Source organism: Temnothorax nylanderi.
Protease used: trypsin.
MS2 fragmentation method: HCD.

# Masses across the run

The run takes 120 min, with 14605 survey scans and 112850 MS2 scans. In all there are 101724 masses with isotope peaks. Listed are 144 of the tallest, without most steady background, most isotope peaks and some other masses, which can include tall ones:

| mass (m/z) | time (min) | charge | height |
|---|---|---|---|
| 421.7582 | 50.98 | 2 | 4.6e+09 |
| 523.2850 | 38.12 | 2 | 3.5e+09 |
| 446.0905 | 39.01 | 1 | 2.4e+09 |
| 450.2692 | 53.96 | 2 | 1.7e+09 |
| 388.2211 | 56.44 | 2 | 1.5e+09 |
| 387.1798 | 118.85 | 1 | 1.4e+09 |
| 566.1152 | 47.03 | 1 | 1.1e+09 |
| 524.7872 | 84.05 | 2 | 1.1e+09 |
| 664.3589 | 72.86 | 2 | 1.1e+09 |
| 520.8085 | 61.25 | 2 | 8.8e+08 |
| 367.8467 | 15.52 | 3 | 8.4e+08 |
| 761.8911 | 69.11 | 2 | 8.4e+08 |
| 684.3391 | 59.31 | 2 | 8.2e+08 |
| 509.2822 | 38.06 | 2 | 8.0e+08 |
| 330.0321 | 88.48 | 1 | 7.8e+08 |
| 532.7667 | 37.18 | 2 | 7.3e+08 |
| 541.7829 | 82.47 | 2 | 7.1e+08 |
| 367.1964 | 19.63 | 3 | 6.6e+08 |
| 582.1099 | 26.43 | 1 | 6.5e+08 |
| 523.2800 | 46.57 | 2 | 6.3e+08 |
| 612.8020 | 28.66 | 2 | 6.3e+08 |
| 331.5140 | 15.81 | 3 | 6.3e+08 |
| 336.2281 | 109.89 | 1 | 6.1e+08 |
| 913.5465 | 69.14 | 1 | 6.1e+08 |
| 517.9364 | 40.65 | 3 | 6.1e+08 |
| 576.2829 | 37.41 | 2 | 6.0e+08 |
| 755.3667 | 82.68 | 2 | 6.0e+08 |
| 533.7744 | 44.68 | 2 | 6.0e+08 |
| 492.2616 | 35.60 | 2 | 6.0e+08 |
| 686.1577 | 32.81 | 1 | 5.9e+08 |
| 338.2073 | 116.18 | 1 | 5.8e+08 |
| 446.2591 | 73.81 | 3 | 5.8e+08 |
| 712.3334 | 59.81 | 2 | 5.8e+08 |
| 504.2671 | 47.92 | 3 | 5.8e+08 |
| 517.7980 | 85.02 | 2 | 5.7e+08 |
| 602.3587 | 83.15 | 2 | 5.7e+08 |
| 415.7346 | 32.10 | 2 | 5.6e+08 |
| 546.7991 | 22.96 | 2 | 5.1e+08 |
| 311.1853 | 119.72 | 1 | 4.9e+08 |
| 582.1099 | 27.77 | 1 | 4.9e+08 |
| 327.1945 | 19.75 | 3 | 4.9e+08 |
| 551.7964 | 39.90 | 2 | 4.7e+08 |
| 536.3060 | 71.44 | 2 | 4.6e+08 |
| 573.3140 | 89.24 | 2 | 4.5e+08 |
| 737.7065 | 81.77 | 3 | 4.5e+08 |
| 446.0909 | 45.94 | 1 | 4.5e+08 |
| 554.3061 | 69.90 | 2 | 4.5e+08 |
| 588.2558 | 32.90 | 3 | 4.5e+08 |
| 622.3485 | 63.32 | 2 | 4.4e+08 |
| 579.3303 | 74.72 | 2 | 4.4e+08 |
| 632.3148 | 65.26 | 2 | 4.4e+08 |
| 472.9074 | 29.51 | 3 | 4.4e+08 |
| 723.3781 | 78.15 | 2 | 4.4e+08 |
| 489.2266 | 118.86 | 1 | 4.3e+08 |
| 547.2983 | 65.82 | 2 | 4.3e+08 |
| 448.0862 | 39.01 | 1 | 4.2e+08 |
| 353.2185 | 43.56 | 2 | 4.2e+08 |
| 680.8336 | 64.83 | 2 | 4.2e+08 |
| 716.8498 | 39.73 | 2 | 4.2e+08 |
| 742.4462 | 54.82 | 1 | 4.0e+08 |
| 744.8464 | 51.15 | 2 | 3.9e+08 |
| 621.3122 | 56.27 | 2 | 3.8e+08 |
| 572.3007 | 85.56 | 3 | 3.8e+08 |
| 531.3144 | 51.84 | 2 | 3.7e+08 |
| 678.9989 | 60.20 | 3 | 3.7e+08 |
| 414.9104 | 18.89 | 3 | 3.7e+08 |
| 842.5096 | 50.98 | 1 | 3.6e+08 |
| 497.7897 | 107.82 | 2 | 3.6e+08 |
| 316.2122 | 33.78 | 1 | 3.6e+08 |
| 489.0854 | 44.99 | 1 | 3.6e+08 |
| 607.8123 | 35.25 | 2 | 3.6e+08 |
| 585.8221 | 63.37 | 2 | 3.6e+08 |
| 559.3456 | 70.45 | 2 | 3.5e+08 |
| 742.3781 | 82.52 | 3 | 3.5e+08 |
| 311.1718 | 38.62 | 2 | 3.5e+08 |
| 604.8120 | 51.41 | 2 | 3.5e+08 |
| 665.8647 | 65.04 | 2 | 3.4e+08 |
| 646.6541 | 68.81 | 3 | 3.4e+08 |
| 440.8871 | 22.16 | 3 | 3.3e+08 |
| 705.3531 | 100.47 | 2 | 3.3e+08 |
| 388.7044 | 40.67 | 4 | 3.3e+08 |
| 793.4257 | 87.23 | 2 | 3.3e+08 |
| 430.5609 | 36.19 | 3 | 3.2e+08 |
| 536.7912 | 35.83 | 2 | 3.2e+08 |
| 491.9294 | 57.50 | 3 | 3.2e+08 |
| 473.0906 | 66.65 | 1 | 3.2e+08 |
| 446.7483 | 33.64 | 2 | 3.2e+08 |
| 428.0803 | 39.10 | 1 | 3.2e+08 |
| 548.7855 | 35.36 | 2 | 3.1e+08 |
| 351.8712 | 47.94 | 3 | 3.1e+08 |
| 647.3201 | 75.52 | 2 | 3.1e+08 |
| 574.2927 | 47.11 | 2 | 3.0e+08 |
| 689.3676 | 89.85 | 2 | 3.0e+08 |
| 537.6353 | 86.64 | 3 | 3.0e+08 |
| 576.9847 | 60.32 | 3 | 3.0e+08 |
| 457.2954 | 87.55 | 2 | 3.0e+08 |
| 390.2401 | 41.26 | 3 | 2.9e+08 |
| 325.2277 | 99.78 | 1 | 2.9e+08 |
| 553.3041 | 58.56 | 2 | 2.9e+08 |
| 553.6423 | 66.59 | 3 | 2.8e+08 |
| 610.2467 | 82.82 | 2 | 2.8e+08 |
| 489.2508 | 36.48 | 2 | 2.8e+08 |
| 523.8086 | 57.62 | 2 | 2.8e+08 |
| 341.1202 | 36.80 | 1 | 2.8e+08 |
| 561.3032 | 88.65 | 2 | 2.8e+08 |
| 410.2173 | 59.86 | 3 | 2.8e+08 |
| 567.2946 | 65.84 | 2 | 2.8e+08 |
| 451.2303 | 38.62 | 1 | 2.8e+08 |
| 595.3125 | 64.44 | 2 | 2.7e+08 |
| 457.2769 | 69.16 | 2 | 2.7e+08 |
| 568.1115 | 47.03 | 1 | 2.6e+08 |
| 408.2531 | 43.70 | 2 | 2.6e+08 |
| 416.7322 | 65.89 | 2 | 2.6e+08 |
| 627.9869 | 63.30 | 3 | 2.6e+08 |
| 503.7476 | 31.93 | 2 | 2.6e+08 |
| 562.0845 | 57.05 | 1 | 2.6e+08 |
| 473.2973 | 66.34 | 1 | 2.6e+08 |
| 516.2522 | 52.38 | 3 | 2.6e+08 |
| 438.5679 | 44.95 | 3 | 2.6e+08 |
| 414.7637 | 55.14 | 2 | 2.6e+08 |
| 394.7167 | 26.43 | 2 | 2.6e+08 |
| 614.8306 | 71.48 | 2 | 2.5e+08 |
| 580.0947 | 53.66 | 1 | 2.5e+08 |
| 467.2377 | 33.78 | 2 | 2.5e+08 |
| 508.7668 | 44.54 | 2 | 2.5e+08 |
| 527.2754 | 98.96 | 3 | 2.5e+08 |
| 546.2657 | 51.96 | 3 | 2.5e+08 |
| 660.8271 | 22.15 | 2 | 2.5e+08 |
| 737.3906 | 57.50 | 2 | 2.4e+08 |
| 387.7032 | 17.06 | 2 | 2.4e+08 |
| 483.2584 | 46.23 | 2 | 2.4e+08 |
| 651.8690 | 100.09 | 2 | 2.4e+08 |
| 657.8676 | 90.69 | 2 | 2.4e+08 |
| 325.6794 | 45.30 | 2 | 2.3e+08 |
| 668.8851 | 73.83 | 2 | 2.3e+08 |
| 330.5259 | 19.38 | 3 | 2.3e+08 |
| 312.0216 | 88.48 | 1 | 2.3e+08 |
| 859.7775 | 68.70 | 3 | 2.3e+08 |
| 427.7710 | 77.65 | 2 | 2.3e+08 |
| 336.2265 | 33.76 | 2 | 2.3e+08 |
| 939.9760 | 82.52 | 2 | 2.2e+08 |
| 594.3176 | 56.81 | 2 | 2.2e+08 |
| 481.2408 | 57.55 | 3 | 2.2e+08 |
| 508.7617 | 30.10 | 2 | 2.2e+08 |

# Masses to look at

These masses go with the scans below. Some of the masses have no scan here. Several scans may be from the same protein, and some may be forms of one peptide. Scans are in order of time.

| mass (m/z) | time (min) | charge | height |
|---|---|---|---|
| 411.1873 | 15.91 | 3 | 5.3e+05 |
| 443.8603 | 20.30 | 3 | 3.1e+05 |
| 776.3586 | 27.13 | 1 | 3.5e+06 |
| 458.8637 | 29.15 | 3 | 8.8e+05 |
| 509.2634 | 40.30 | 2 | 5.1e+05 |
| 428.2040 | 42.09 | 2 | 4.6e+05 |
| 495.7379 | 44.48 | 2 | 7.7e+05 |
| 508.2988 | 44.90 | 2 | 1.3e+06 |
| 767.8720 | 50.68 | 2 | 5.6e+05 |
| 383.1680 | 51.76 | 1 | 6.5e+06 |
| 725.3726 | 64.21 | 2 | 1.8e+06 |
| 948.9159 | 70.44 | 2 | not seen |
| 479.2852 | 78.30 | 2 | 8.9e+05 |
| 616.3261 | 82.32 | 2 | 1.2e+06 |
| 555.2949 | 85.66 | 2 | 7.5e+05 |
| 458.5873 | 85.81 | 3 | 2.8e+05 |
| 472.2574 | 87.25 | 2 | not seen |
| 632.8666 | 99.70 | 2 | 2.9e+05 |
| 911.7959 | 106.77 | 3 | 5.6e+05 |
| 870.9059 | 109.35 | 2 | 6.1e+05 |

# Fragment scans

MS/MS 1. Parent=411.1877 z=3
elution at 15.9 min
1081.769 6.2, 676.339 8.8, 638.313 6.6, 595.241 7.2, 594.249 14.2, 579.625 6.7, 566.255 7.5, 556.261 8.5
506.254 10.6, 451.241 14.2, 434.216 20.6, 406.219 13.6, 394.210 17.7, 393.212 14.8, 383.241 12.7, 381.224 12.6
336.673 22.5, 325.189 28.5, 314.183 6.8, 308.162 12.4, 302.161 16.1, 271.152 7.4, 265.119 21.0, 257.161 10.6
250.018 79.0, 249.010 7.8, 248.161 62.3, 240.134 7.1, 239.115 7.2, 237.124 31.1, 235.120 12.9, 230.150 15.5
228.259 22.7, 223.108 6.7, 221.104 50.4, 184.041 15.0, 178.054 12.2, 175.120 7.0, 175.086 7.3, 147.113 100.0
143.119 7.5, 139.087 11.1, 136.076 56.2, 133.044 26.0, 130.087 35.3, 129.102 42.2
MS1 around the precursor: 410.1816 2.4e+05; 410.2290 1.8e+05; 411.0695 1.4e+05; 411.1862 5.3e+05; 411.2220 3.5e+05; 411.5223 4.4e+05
Best match: (cam)-RGYC(cam)PC(cam)PHK (toss-up, 60%)
Protein: CHK kinase-like domain-containing protein (DBV15_02221, A0A4S2KNT2, Temnothorax longispinosus), if the peptide is right
Peaks accounted for: 147.11 = y1, 136.08 = imm. Y, 129.10 = y1-H2O, 130.09 = y1-NH3, 133.04 = imm. C(cam), 434.22 = b3, 594.25 = b4, 406.22 = a3, 381.22 = y3, 566.26 = a4, 271.15 = b2, 638.31 = y5

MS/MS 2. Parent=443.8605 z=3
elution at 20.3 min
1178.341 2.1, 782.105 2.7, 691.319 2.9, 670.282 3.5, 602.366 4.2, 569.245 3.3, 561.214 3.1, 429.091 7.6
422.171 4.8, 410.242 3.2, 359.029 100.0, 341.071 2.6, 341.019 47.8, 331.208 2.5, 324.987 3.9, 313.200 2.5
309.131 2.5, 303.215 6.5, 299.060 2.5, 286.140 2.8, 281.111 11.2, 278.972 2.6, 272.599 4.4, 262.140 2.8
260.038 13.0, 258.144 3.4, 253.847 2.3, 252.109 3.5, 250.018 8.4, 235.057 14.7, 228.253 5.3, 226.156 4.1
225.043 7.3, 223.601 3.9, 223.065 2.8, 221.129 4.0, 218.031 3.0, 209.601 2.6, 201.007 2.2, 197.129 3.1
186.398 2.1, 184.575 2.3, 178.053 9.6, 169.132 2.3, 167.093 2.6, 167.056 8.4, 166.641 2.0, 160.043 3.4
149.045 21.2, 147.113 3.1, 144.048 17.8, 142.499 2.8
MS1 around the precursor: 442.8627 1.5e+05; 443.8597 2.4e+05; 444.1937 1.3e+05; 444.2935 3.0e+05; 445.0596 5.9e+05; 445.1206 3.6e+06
Best match: NHGHDVTFC(cam)DK (very likely, 90%)
Protein: CHK kinase-like domain-containing protein (DBV15_02221, A0A4S2KNT2, Temnothorax longispinosus)
Peaks accounted for: 281.11 = b5^2+, 422.17 = y3, 272.60 = b5-NH3^2+, 223.60 = b4^2+, 252.11 = b2, 670.28 = y5, 569.25 = y4, 561.21 = b5, 147.11 = y1, 262.14 = y2, 309.13 = b3

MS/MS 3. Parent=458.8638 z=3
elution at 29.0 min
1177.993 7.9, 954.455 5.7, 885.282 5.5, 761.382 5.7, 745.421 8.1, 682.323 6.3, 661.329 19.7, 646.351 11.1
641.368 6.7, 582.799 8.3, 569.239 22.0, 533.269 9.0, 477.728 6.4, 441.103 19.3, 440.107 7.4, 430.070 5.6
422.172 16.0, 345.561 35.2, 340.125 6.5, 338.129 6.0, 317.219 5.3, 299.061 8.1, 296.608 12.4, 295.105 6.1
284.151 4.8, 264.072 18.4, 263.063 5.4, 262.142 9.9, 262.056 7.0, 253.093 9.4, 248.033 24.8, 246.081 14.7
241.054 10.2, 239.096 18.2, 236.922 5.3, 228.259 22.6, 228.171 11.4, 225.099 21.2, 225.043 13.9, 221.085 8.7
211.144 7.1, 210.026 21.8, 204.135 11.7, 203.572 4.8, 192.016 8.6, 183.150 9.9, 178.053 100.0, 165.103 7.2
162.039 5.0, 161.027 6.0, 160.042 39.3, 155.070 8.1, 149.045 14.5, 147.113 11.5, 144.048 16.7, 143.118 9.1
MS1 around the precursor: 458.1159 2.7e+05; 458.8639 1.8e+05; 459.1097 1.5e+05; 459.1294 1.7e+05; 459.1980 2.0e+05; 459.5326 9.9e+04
Best match: SHDHDTIFC(cam)DK (near certain, 99%)
Protein: CHK kinase-like domain-containing protein (DBV15_02221, A0A4S2KNT2, Temnothorax longispinosus)
Peaks accounted for: 569.24 = y4, 225.10 = b2, 239.10 = b4^2+, 422.17 = y3, 296.61 = b5^2+, 147.11 = y1, 262.14 = y2, 340.13 = b3, 682.32 = y5, 338.13 = b6-H2O^2+

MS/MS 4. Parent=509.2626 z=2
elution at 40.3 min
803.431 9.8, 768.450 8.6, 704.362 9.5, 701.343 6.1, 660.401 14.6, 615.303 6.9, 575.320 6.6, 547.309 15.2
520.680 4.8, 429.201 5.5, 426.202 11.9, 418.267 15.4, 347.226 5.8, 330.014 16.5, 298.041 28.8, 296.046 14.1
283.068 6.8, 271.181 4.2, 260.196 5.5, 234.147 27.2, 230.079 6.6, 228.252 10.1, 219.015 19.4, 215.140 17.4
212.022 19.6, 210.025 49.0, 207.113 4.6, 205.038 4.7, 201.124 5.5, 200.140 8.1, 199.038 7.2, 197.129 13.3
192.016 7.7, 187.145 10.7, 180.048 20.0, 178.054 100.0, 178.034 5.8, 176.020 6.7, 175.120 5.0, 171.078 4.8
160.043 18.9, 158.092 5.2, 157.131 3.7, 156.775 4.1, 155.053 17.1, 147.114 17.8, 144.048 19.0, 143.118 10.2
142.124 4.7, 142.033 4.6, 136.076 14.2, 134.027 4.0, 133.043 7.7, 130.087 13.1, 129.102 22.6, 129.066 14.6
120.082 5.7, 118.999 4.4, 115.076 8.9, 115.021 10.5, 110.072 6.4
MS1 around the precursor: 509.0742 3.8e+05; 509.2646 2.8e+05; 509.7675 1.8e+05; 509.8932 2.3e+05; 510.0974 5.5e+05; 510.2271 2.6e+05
Best match: AGNDLEAISK (very likely, 90%)
Protein: Protein krasavietz (LOC112452874, A0A6J1PHM4, Temnothorax curvispinosus)
Peaks accounted for: 234.15 = y2, 129.10 = y1-H2O, 147.11 = y1, 418.27 = y4, 547.31 = y5, 129.07 = b2, 660.40 = y6, 130.09 = y1-NH3, 347.23 = y3

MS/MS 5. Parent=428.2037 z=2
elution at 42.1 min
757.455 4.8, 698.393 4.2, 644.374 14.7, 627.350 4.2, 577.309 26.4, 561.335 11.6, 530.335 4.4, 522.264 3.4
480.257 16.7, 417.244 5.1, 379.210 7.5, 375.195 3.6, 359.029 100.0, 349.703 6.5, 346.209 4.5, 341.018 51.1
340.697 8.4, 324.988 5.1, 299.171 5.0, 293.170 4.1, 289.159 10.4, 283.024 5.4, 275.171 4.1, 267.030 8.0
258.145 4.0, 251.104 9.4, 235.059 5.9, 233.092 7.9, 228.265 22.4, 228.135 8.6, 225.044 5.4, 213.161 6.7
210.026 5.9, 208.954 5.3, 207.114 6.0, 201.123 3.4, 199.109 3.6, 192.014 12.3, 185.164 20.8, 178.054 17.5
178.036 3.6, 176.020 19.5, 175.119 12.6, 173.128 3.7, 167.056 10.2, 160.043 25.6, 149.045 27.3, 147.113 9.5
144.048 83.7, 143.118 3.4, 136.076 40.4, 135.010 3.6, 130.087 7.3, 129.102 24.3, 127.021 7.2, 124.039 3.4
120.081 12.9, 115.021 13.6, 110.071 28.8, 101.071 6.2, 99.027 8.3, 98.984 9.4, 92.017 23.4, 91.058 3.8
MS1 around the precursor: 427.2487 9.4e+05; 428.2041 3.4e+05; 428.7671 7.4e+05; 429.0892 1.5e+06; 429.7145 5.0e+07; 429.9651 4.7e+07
Best match: YDPTGFR (very likely, 90%)
Protein: Protein krasavietz (LOC112452874, A0A6J1PHM4, Temnothorax curvispinosus)
Peaks accounted for: 136.08 = imm. Y, 577.31 = y5, 480.26 = y4, 120.08 = imm. F, 175.12 = y1, 289.16 = y5^2+, 251.10 = a2, 379.21 = y3

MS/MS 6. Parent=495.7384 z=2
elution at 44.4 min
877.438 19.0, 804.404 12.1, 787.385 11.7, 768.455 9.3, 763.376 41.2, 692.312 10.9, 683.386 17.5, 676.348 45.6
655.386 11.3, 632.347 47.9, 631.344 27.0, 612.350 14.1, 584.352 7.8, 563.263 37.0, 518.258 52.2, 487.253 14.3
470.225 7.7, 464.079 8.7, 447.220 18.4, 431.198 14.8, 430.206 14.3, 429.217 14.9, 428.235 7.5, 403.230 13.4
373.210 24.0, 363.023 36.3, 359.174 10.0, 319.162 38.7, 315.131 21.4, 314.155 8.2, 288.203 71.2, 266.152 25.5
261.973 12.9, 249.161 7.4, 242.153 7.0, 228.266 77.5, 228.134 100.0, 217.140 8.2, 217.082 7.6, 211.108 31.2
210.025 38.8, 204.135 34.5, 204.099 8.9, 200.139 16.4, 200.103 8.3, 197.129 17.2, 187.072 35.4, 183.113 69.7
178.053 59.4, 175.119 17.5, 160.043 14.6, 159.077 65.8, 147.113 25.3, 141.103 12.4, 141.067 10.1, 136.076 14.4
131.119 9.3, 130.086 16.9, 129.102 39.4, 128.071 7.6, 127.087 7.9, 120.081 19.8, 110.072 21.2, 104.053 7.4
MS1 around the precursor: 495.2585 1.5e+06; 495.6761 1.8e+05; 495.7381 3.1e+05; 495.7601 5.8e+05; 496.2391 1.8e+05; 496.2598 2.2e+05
Best match: DAQIC(cam)DLR (near certain, 99%)
Protein: Mesencephalic astrocyte-derived neurotrophic factor homolog (LOC112458906, A0A6J1Q8B1, Temnothorax curvispinosus)
Peaks accounted for: 288.20 = y2, 159.08 = a2, 676.35 = y5, 563.26 = y4, 187.07 = b2, 315.13 = b3, 175.12 = y1, 429.22 = y7-H2O^2+, 403.23 = y3, 804.40 = y6, 787.39 = y6-NH3
Likely interfering peptide: LNMLAQDGK, charge 2, m/z 495.26; its peaks: 147.11 = y1, 204.14 = y2, 228.13 = b2, 319.16 = y3, 359.17 = b3, 447.22 = y4, 518.26 = y5, 631.34 = y6

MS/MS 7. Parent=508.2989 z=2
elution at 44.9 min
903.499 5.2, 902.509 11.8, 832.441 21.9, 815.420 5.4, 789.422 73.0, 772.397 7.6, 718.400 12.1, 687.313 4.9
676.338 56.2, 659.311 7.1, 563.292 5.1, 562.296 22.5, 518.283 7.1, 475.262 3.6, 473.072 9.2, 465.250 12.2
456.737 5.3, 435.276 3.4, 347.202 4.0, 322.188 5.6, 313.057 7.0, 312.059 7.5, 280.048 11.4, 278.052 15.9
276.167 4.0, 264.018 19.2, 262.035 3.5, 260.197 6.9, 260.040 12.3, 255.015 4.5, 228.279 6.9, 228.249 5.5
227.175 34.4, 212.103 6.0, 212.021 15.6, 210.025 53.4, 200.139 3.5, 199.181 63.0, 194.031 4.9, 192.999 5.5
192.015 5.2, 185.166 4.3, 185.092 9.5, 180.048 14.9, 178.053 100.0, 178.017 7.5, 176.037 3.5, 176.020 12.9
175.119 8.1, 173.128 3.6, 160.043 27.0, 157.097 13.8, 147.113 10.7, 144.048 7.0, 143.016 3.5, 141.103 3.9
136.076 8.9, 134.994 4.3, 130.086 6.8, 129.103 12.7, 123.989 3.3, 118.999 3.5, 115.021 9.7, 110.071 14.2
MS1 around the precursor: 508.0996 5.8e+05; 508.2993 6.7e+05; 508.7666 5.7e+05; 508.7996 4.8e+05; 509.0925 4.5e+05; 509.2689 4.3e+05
Best match: LLINSQATR (near certain, 99%)
Protein: CHK kinase-like domain-containing protein (DBV15_02221, A0A4S2KNT2, Temnothorax longispinosus)
Peaks accounted for: 789.42 = y7, 199.18 = a2, 676.34 = y6, 227.18 = b2, 562.30 = y5, 902.51 = y8, 175.12 = y1, 772.40 = y7-NH3, 659.31 = y6-NH3, 347.20 = y3, 276.17 = y2, 475.26 = y4

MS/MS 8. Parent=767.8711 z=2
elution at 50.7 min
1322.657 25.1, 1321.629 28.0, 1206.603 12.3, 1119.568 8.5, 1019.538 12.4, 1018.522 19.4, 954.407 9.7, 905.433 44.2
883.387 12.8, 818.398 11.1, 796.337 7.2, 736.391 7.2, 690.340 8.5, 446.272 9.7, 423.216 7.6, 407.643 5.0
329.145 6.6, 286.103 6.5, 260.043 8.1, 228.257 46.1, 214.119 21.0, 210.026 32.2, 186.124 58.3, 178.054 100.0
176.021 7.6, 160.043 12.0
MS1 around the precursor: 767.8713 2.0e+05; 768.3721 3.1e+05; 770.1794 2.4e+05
Best match: NVDSTLSQEDAISR (near certain, 99%)
Protein: Eukaryotic translation initiation factor 3 subunit I (LOC112452744, A0A6J1PH63, Temnothorax curvispinosus)
Peaks accounted for: 186.12 = a2, 905.43 = y8, 1321.63 = y12, 214.12 = b2, 1018.52 = y9, 1206.60 = y11, 818.40 = y7, 446.27 = y4, 1119.57 = y10, 690.34 = y6, 329.15 = b3

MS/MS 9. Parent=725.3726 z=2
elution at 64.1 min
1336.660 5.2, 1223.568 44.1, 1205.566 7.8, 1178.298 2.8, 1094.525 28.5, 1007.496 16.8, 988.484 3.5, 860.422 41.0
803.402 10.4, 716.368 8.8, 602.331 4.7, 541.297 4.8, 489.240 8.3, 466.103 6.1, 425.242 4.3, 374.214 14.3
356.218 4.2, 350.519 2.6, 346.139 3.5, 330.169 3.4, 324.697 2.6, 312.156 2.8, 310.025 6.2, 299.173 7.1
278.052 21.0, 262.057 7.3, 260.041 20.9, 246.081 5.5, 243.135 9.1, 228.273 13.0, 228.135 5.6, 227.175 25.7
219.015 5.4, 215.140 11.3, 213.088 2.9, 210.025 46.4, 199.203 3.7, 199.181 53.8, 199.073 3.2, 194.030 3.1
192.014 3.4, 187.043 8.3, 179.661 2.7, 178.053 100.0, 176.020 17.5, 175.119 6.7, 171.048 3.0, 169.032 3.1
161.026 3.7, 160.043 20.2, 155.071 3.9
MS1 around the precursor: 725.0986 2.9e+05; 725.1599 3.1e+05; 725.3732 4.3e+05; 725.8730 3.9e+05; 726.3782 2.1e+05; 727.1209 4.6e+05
Best match: IIESFGSNIDQAR (near certain, 99%)
Protein: CHK kinase-like domain-containing protein (DBV15_02221, A0A4S2KNT2, Temnothorax longispinosus)
Peaks accounted for: 199.18 = a2, 1223.57 = y11, 860.42 = y8, 1094.53 = y10, 227.18 = b2, 1007.50 = y9, 374.21 = y3, 215.14 = internal-IE-CO, 803.40 = y7, 243.14 = internal-IE, 716.37 = y6, 489.24 = y4, 1205.57 = y11-H2O, 175.12 = y1, 228.14 = internal-NI, 1336.66 = y12, 602.33 = y5, 425.24 = b4-H2O, 356.22 = b3, 330.17 = internal-IES, 312.16 = internal-IES-H2O

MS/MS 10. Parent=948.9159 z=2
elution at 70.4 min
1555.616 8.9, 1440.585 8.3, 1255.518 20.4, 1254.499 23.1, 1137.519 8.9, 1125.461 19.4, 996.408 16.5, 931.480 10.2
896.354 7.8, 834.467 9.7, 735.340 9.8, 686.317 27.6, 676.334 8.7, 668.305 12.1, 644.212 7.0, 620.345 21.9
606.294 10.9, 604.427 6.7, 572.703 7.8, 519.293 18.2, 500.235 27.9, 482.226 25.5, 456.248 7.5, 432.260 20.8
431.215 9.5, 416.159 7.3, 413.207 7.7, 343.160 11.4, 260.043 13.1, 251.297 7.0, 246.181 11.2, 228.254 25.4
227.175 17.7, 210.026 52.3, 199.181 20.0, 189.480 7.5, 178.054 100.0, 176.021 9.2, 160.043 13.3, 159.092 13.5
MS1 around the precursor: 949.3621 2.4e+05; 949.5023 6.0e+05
Best match: ILNDWEETC(cam)EGC(cam)IEK picked at isotope +1 (near certain, 99%)
Protein: Mesencephalic astrocyte-derived neurotrophic factor homolog (LOC112458906, A0A6J1Q8B1, Temnothorax curvispinosus)
Peaks accounted for: 1254.50 = y10, 199.18 = a2, 1125.46 = y9, 227.18 = b2, 996.41 = y8, 159.09 = imm. W, 343.16 = internal-LND, 606.29 = y5, 735.34 = y6, 1555.62 = y12, 1440.59 = y11, 456.25 = b4, 416.16 = internal-NDW

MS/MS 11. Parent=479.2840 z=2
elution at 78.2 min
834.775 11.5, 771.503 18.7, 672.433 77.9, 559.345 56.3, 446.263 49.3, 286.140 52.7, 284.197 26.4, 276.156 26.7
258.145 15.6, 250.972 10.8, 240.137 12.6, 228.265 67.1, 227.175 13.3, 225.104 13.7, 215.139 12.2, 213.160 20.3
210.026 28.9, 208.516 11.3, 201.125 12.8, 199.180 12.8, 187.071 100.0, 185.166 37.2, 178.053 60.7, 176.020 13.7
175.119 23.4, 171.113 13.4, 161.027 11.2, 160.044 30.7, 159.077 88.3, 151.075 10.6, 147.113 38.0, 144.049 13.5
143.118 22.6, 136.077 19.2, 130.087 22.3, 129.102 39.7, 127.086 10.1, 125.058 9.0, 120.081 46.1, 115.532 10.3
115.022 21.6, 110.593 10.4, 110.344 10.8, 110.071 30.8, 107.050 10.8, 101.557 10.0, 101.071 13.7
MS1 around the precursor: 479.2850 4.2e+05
Best match: DAVLLGLEK (near certain, 98%)
Protein: Protein krasavietz (LOC112452874, A0A6J1PHM4, Temnothorax curvispinosus)
Peaks accounted for: 187.07 = b2, 159.08 = a2, 672.43 = y6, 559.35 = y5, 286.14 = b3, 446.26 = y4, 129.10 = y1-H2O, 147.11 = y1, 185.17 = internal-VL-CO, 276.16 = y2, 284.20 = internal-AVL, 143.12 = internal-AV-CO, 130.09 = y1-NH3, 213.16 = internal-VL, 771.50 = y7, 258.15 = a3, 171.11 = internal-AV, 227.18 = internal-LL, 199.18 = internal-LL-CO

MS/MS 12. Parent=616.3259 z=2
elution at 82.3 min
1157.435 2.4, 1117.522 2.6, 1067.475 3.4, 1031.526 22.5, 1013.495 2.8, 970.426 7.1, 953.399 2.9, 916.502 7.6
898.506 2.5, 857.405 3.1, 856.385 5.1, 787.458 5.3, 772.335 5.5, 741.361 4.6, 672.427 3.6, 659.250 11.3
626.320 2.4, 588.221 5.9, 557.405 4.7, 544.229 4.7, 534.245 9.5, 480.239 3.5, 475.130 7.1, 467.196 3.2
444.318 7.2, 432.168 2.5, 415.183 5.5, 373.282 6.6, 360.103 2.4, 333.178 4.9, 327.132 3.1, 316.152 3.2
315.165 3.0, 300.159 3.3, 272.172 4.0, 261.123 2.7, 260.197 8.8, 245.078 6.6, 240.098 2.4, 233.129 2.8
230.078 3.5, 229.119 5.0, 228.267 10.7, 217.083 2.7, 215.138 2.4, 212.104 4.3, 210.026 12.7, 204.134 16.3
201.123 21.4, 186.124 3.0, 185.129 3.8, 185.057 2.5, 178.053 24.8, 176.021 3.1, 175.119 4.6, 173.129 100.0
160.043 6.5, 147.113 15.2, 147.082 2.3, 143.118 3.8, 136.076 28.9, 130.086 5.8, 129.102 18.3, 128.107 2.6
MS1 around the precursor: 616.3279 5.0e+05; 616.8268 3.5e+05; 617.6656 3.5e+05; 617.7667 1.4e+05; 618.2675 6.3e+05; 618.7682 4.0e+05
Best match: SLDEDDIALLK (near certain, 99%)
Protein: 26S proteasome regulatory subunit 7 (DBV15_08230, A0A4S2KKN5, Temnothorax longispinosus)
Peaks accounted for: 173.13 = a2, 1031.53 = y9, 201.12 = b2, 129.10 = y1-H2O, 147.11 = y1, 260.20 = y2, 916.50 = y8, 444.32 = y4, 475.13 = internal-DEDD, 245.08 = internal-DE, 373.28 = y3, 130.09 = y1-NH3, 415.18 = internal-DDIA, 787.46 = y7, 229.12 = internal-LD, 557.41 = y5, 185.13 = internal-IA, 672.43 = y6, 316.15 = b3, 217.08 = internal-DE-CO, 360.10 = internal-DED

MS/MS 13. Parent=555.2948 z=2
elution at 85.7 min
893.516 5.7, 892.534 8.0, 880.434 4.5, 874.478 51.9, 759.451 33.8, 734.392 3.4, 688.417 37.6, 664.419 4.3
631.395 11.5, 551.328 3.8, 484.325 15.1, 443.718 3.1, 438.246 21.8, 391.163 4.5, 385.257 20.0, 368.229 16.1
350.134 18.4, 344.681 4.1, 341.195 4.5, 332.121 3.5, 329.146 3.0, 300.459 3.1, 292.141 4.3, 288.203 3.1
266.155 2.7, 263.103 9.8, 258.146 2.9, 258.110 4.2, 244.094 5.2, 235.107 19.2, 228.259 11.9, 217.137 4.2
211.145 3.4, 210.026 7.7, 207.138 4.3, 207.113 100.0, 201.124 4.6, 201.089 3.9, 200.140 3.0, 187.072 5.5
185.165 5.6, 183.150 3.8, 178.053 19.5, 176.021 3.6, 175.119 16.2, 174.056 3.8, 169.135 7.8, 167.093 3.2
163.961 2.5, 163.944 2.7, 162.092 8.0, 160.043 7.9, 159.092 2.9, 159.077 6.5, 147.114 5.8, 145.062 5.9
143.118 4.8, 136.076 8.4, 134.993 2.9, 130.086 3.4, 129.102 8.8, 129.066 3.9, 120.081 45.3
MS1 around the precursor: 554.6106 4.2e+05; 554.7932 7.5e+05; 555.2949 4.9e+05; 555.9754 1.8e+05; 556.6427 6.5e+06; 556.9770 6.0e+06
Best match: SFDAGFVPLR picked at isotope +1 (near certain, 99%)
Protein: Methionine aminopeptidase 2 (LOC112452194, A0A6J1PEU8, Temnothorax curvispinosus)
Peaks accounted for: 207.11 = a2, 874.48 = y8, 120.08 = imm. F, 688.42 = y6, 759.45 = y7, 385.26 = y3, 235.11 = b2, 350.13 = b3, 175.12 = y1, 368.23 = y3-NH3, 484.33 = y4, 631.40 = y5, 263.10 = internal-FD, 159.08 = internal-DA-CO, 187.07 = internal-DA, 244.09 = internal-DAG, 391.16 = internal-FDAG, 129.07 = internal-AG, 183.15 = internal-PL-CO, 332.12 = b3-H2O, 211.15 = internal-PL, 288.20 = y2

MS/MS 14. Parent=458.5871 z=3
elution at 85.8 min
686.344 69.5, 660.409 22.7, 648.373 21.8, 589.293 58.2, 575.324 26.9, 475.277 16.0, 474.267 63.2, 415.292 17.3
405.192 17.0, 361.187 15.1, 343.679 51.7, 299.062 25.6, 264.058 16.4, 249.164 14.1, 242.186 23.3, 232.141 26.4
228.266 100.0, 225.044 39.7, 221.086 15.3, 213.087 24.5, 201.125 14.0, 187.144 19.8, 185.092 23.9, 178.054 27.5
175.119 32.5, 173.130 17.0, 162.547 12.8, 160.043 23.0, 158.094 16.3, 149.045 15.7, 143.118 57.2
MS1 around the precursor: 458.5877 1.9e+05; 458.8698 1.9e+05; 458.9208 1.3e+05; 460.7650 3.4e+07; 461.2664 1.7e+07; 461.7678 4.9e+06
Best match: KIEFGLPDLEGR (near certain, 99%)
Protein: 26S proteasome regulatory subunit 7 (DBV15_08230, A0A4S2KKN5, Temnothorax longispinosus)
Peaks accounted for: 686.34 = y6, 474.27 = y4, 589.29 = y5, 343.68 = y6^2+, 175.12 = y1, 575.32 = b5, 232.14 = y2, 213.09 = internal-PD, 185.09 = internal-PD-CO, 242.19 = b2, 158.09 = y1-NH3, 361.19 = y3

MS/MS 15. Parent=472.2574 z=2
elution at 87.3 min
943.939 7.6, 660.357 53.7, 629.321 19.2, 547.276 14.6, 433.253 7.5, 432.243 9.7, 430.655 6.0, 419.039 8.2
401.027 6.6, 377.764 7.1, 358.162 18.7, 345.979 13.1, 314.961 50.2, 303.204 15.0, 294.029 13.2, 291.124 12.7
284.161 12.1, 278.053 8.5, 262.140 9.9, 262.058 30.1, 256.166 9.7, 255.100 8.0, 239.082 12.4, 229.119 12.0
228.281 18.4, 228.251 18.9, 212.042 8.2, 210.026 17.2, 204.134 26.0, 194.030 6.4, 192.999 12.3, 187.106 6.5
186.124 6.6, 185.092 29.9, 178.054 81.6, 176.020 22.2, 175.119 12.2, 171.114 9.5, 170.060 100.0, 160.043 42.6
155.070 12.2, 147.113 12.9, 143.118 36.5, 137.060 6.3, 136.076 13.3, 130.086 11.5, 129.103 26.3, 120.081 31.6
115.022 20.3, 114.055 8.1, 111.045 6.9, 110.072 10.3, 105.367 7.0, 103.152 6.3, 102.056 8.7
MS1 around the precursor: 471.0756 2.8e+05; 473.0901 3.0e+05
Best match: (ac)-AAVLDEVGK (near certain, 99%)
Protein: Methionine aminopeptidase 2 (LOC112452194, A0A6J1PEU8, Temnothorax curvispinosus)
Peaks accounted for: 660.36 = y6, 185.09 = b2, 129.10 = y1-H2O, 204.13 = y2, 358.16 = internal-LDE, 303.20 = y3, 547.28 = y5, 147.11 = y1, 284.16 = b3, 130.09 = y1-NH3, 432.24 = y4, 256.17 = a3, 102.06 = imm. E, 114.06 = b1, 186.12 = y2-H2O, 187.11 = y2-NH3

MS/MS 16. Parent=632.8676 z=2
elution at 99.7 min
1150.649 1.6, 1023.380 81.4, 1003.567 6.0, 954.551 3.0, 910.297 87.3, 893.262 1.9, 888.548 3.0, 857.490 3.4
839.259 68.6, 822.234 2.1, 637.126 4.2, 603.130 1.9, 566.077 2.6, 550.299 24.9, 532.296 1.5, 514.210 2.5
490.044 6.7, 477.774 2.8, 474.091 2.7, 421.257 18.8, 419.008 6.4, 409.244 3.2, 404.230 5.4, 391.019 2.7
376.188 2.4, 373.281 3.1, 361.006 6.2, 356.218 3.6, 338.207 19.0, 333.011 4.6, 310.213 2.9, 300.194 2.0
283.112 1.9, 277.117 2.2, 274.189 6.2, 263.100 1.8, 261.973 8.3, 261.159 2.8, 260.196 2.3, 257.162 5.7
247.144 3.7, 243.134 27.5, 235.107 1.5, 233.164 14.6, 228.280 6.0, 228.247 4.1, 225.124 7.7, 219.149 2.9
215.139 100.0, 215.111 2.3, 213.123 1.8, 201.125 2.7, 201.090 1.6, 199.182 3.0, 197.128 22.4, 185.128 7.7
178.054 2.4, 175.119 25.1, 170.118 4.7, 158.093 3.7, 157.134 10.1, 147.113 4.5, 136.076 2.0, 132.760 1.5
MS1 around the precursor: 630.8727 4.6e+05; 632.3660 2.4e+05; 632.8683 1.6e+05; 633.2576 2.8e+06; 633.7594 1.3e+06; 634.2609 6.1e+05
Best match: LFDSESLVLLK picked at isotope +1 (toss-up, 55%)
Protein: Eukaryotic translation initiation factor 3 subunit I (LOC112452744, A0A6J1PH63, Temnothorax curvispinosus), if the peptide is right
Peaks accounted for: 233.16 = a2, 1003.57 = y9, 147.11 = y1, 373.28 = y3, 888.55 = y8, 261.16 = b2, 376.19 = b3, 260.20 = y2, 1150.65 = y10

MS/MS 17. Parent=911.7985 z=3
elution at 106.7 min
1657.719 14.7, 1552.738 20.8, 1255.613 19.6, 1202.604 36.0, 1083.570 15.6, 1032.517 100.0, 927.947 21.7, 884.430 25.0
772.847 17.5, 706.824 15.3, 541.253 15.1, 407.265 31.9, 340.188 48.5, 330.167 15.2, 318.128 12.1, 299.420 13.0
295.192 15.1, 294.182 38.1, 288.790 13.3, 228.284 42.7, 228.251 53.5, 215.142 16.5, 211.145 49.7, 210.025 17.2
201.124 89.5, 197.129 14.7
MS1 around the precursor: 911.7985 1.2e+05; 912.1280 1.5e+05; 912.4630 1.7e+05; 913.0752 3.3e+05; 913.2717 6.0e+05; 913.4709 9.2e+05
Best match: TVEPLEPLSTLC(cam)HGDFTSNNILFK picked at isotope +1 (very likely, 90%)
Protein: a variant or close relative of CHK kinase-like domain-containing protein (DBV15_02221, A0A4S2KNT2, Temnothorax longispinosus)
Peaks accounted for: 1032.52 = y18^2+, 201.12 = b2, 211.15 = internal-PL, 340.19 = internal-EPL, 294.18 = y2, 407.27 = y3, 215.14 = internal-TL, 330.17 = b3, 197.13 = internal-TL-H2O

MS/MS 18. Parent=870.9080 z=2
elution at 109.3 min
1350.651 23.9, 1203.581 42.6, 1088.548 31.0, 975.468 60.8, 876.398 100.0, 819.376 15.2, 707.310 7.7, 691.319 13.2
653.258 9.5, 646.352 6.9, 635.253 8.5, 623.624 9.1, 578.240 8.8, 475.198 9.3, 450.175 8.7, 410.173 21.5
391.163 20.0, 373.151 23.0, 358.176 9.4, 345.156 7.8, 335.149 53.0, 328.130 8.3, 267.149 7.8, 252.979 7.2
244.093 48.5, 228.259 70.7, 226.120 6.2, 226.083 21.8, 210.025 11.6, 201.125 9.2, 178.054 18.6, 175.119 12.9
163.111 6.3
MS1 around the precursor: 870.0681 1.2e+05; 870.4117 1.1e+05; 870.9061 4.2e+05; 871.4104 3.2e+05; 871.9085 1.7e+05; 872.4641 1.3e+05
Best match: ENFFDIVGQLQDC(cam)R (near certain, 99%)
Protein: CHK kinase-like domain-containing protein (DBV15_02221, A0A4S2KNT2, Temnothorax longispinosus)
Peaks accounted for: 876.40 = y7, 975.47 = y8, 335.15 = y2, 244.09 = b2, 1203.58 = y10, 1088.55 = y9, 1350.65 = y11, 373.15 = b3-H2O, 226.08 = b2-H2O, 410.17 = internal-FFD, 391.16 = b3, 819.38 = y6, 691.32 = y5, 175.12 = y1, 653.26 = b5, 578.24 = y4, 450.18 = y3, 635.25 = b5-H2O

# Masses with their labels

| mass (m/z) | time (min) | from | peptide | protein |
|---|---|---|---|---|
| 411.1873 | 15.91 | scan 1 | (cam)-RGYC(cam)PC(cam)PHK (uncertain) | CHK kinase-like domain-containing protein (A0A4S2KNT2), if the peptide is right |
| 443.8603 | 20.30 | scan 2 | NHGHDVTFC(cam)DK | CHK kinase-like domain-containing protein (A0A4S2KNT2) |
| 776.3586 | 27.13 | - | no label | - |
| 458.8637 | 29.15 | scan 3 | SHDHDTIFC(cam)DK | CHK kinase-like domain-containing protein (A0A4S2KNT2) |
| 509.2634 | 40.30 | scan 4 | AGNDLEAISK | Protein krasavietz (A0A6J1PHM4) |
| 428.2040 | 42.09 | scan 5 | YDPTGFR | Protein krasavietz (A0A6J1PHM4) |
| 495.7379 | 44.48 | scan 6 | DAQIC(cam)DLR | Mesencephalic astrocyte-derived neurotrophic factor homolog (A0A6J1Q8B1) |
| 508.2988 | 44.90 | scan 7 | LLINSQATR | CHK kinase-like domain-containing protein (A0A4S2KNT2) |
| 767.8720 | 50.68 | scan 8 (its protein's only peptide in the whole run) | NVDSTLSQEDAISR | Eukaryotic translation initiation factor 3 subunit I (A0A6J1PH63) (rests on one peptide) |
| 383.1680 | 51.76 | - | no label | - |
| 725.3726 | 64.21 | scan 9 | IIESFGSNIDQAR | CHK kinase-like domain-containing protein (A0A4S2KNT2) |
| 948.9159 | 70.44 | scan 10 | ILNDWEETC(cam)EGC(cam)IEK picked at isotope +1 | Mesencephalic astrocyte-derived neurotrophic factor homolog (A0A6J1Q8B1) |
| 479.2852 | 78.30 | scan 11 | DAVLLGLEK | Protein krasavietz (A0A6J1PHM4) |
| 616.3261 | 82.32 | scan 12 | SLDEDDIALLK | 26S proteasome regulatory subunit 7 (A0A4S2KKN5) |
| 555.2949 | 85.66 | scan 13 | SFDAGFVPLR picked at isotope +1 | Methionine aminopeptidase 2 (A0A6J1PEU8) |
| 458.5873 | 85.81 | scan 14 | KIEFGLPDLEGR | 26S proteasome regulatory subunit 7 (A0A4S2KKN5) |
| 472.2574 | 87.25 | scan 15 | (ac)-AAVLDEVGK | Methionine aminopeptidase 2 (A0A6J1PEU8) |
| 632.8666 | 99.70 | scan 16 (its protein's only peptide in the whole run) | LFDSESLVLLK picked at isotope +1 (uncertain) | Eukaryotic translation initiation factor 3 subunit I (A0A6J1PH63), if the peptide is right (rests on one peptide) |
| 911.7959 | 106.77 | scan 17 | TVEPLEPLSTLC(cam)HGDFTSNNILFK picked at isotope +1 | a variant or close relative of CHK kinase-like domain-containing protein (A0A4S2KNT2) |
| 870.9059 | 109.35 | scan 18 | ENFFDIVGQLQDC(cam)R | CHK kinase-like domain-containing protein (A0A4S2KNT2) |

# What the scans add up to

- Scans 2, 3, 7, 9, 17 and 18: 6 peptides of CHK kinase-like domain-containing protein (DBV15_02221, A0A4S2KNT2, Temnothorax longispinosus) or of its close relatives. Scan 1 may belong here too.
- Scans 4, 5 and 11: 3 peptides of Protein krasavietz (LOC112452874, A0A6J1PHM4, Temnothorax curvispinosus). These scans cover residues 26-51 of its 420 residues.
- Scans 6 and 10: 2 peptides of Mesencephalic astrocyte-derived neurotrophic factor homolog (LOC112458906, A0A6J1Q8B1, Temnothorax curvispinosus). These scans cover residues 109-116 and 139-153 of its 176 residues.
- Scans 12 and 14: 2 peptides of 26S proteasome regulatory subunit 7 (DBV15_08230, A0A4S2KKN5, Temnothorax longispinosus). These scans cover residues 583-593 and 899-910 of its 992 residues.
- Scans 13 and 15: 2 peptides of Methionine aminopeptidase 2 (LOC112452194, A0A6J1PEU8, Temnothorax curvispinosus). These scans cover residues 2-10 and 385-394 of its 477 residues.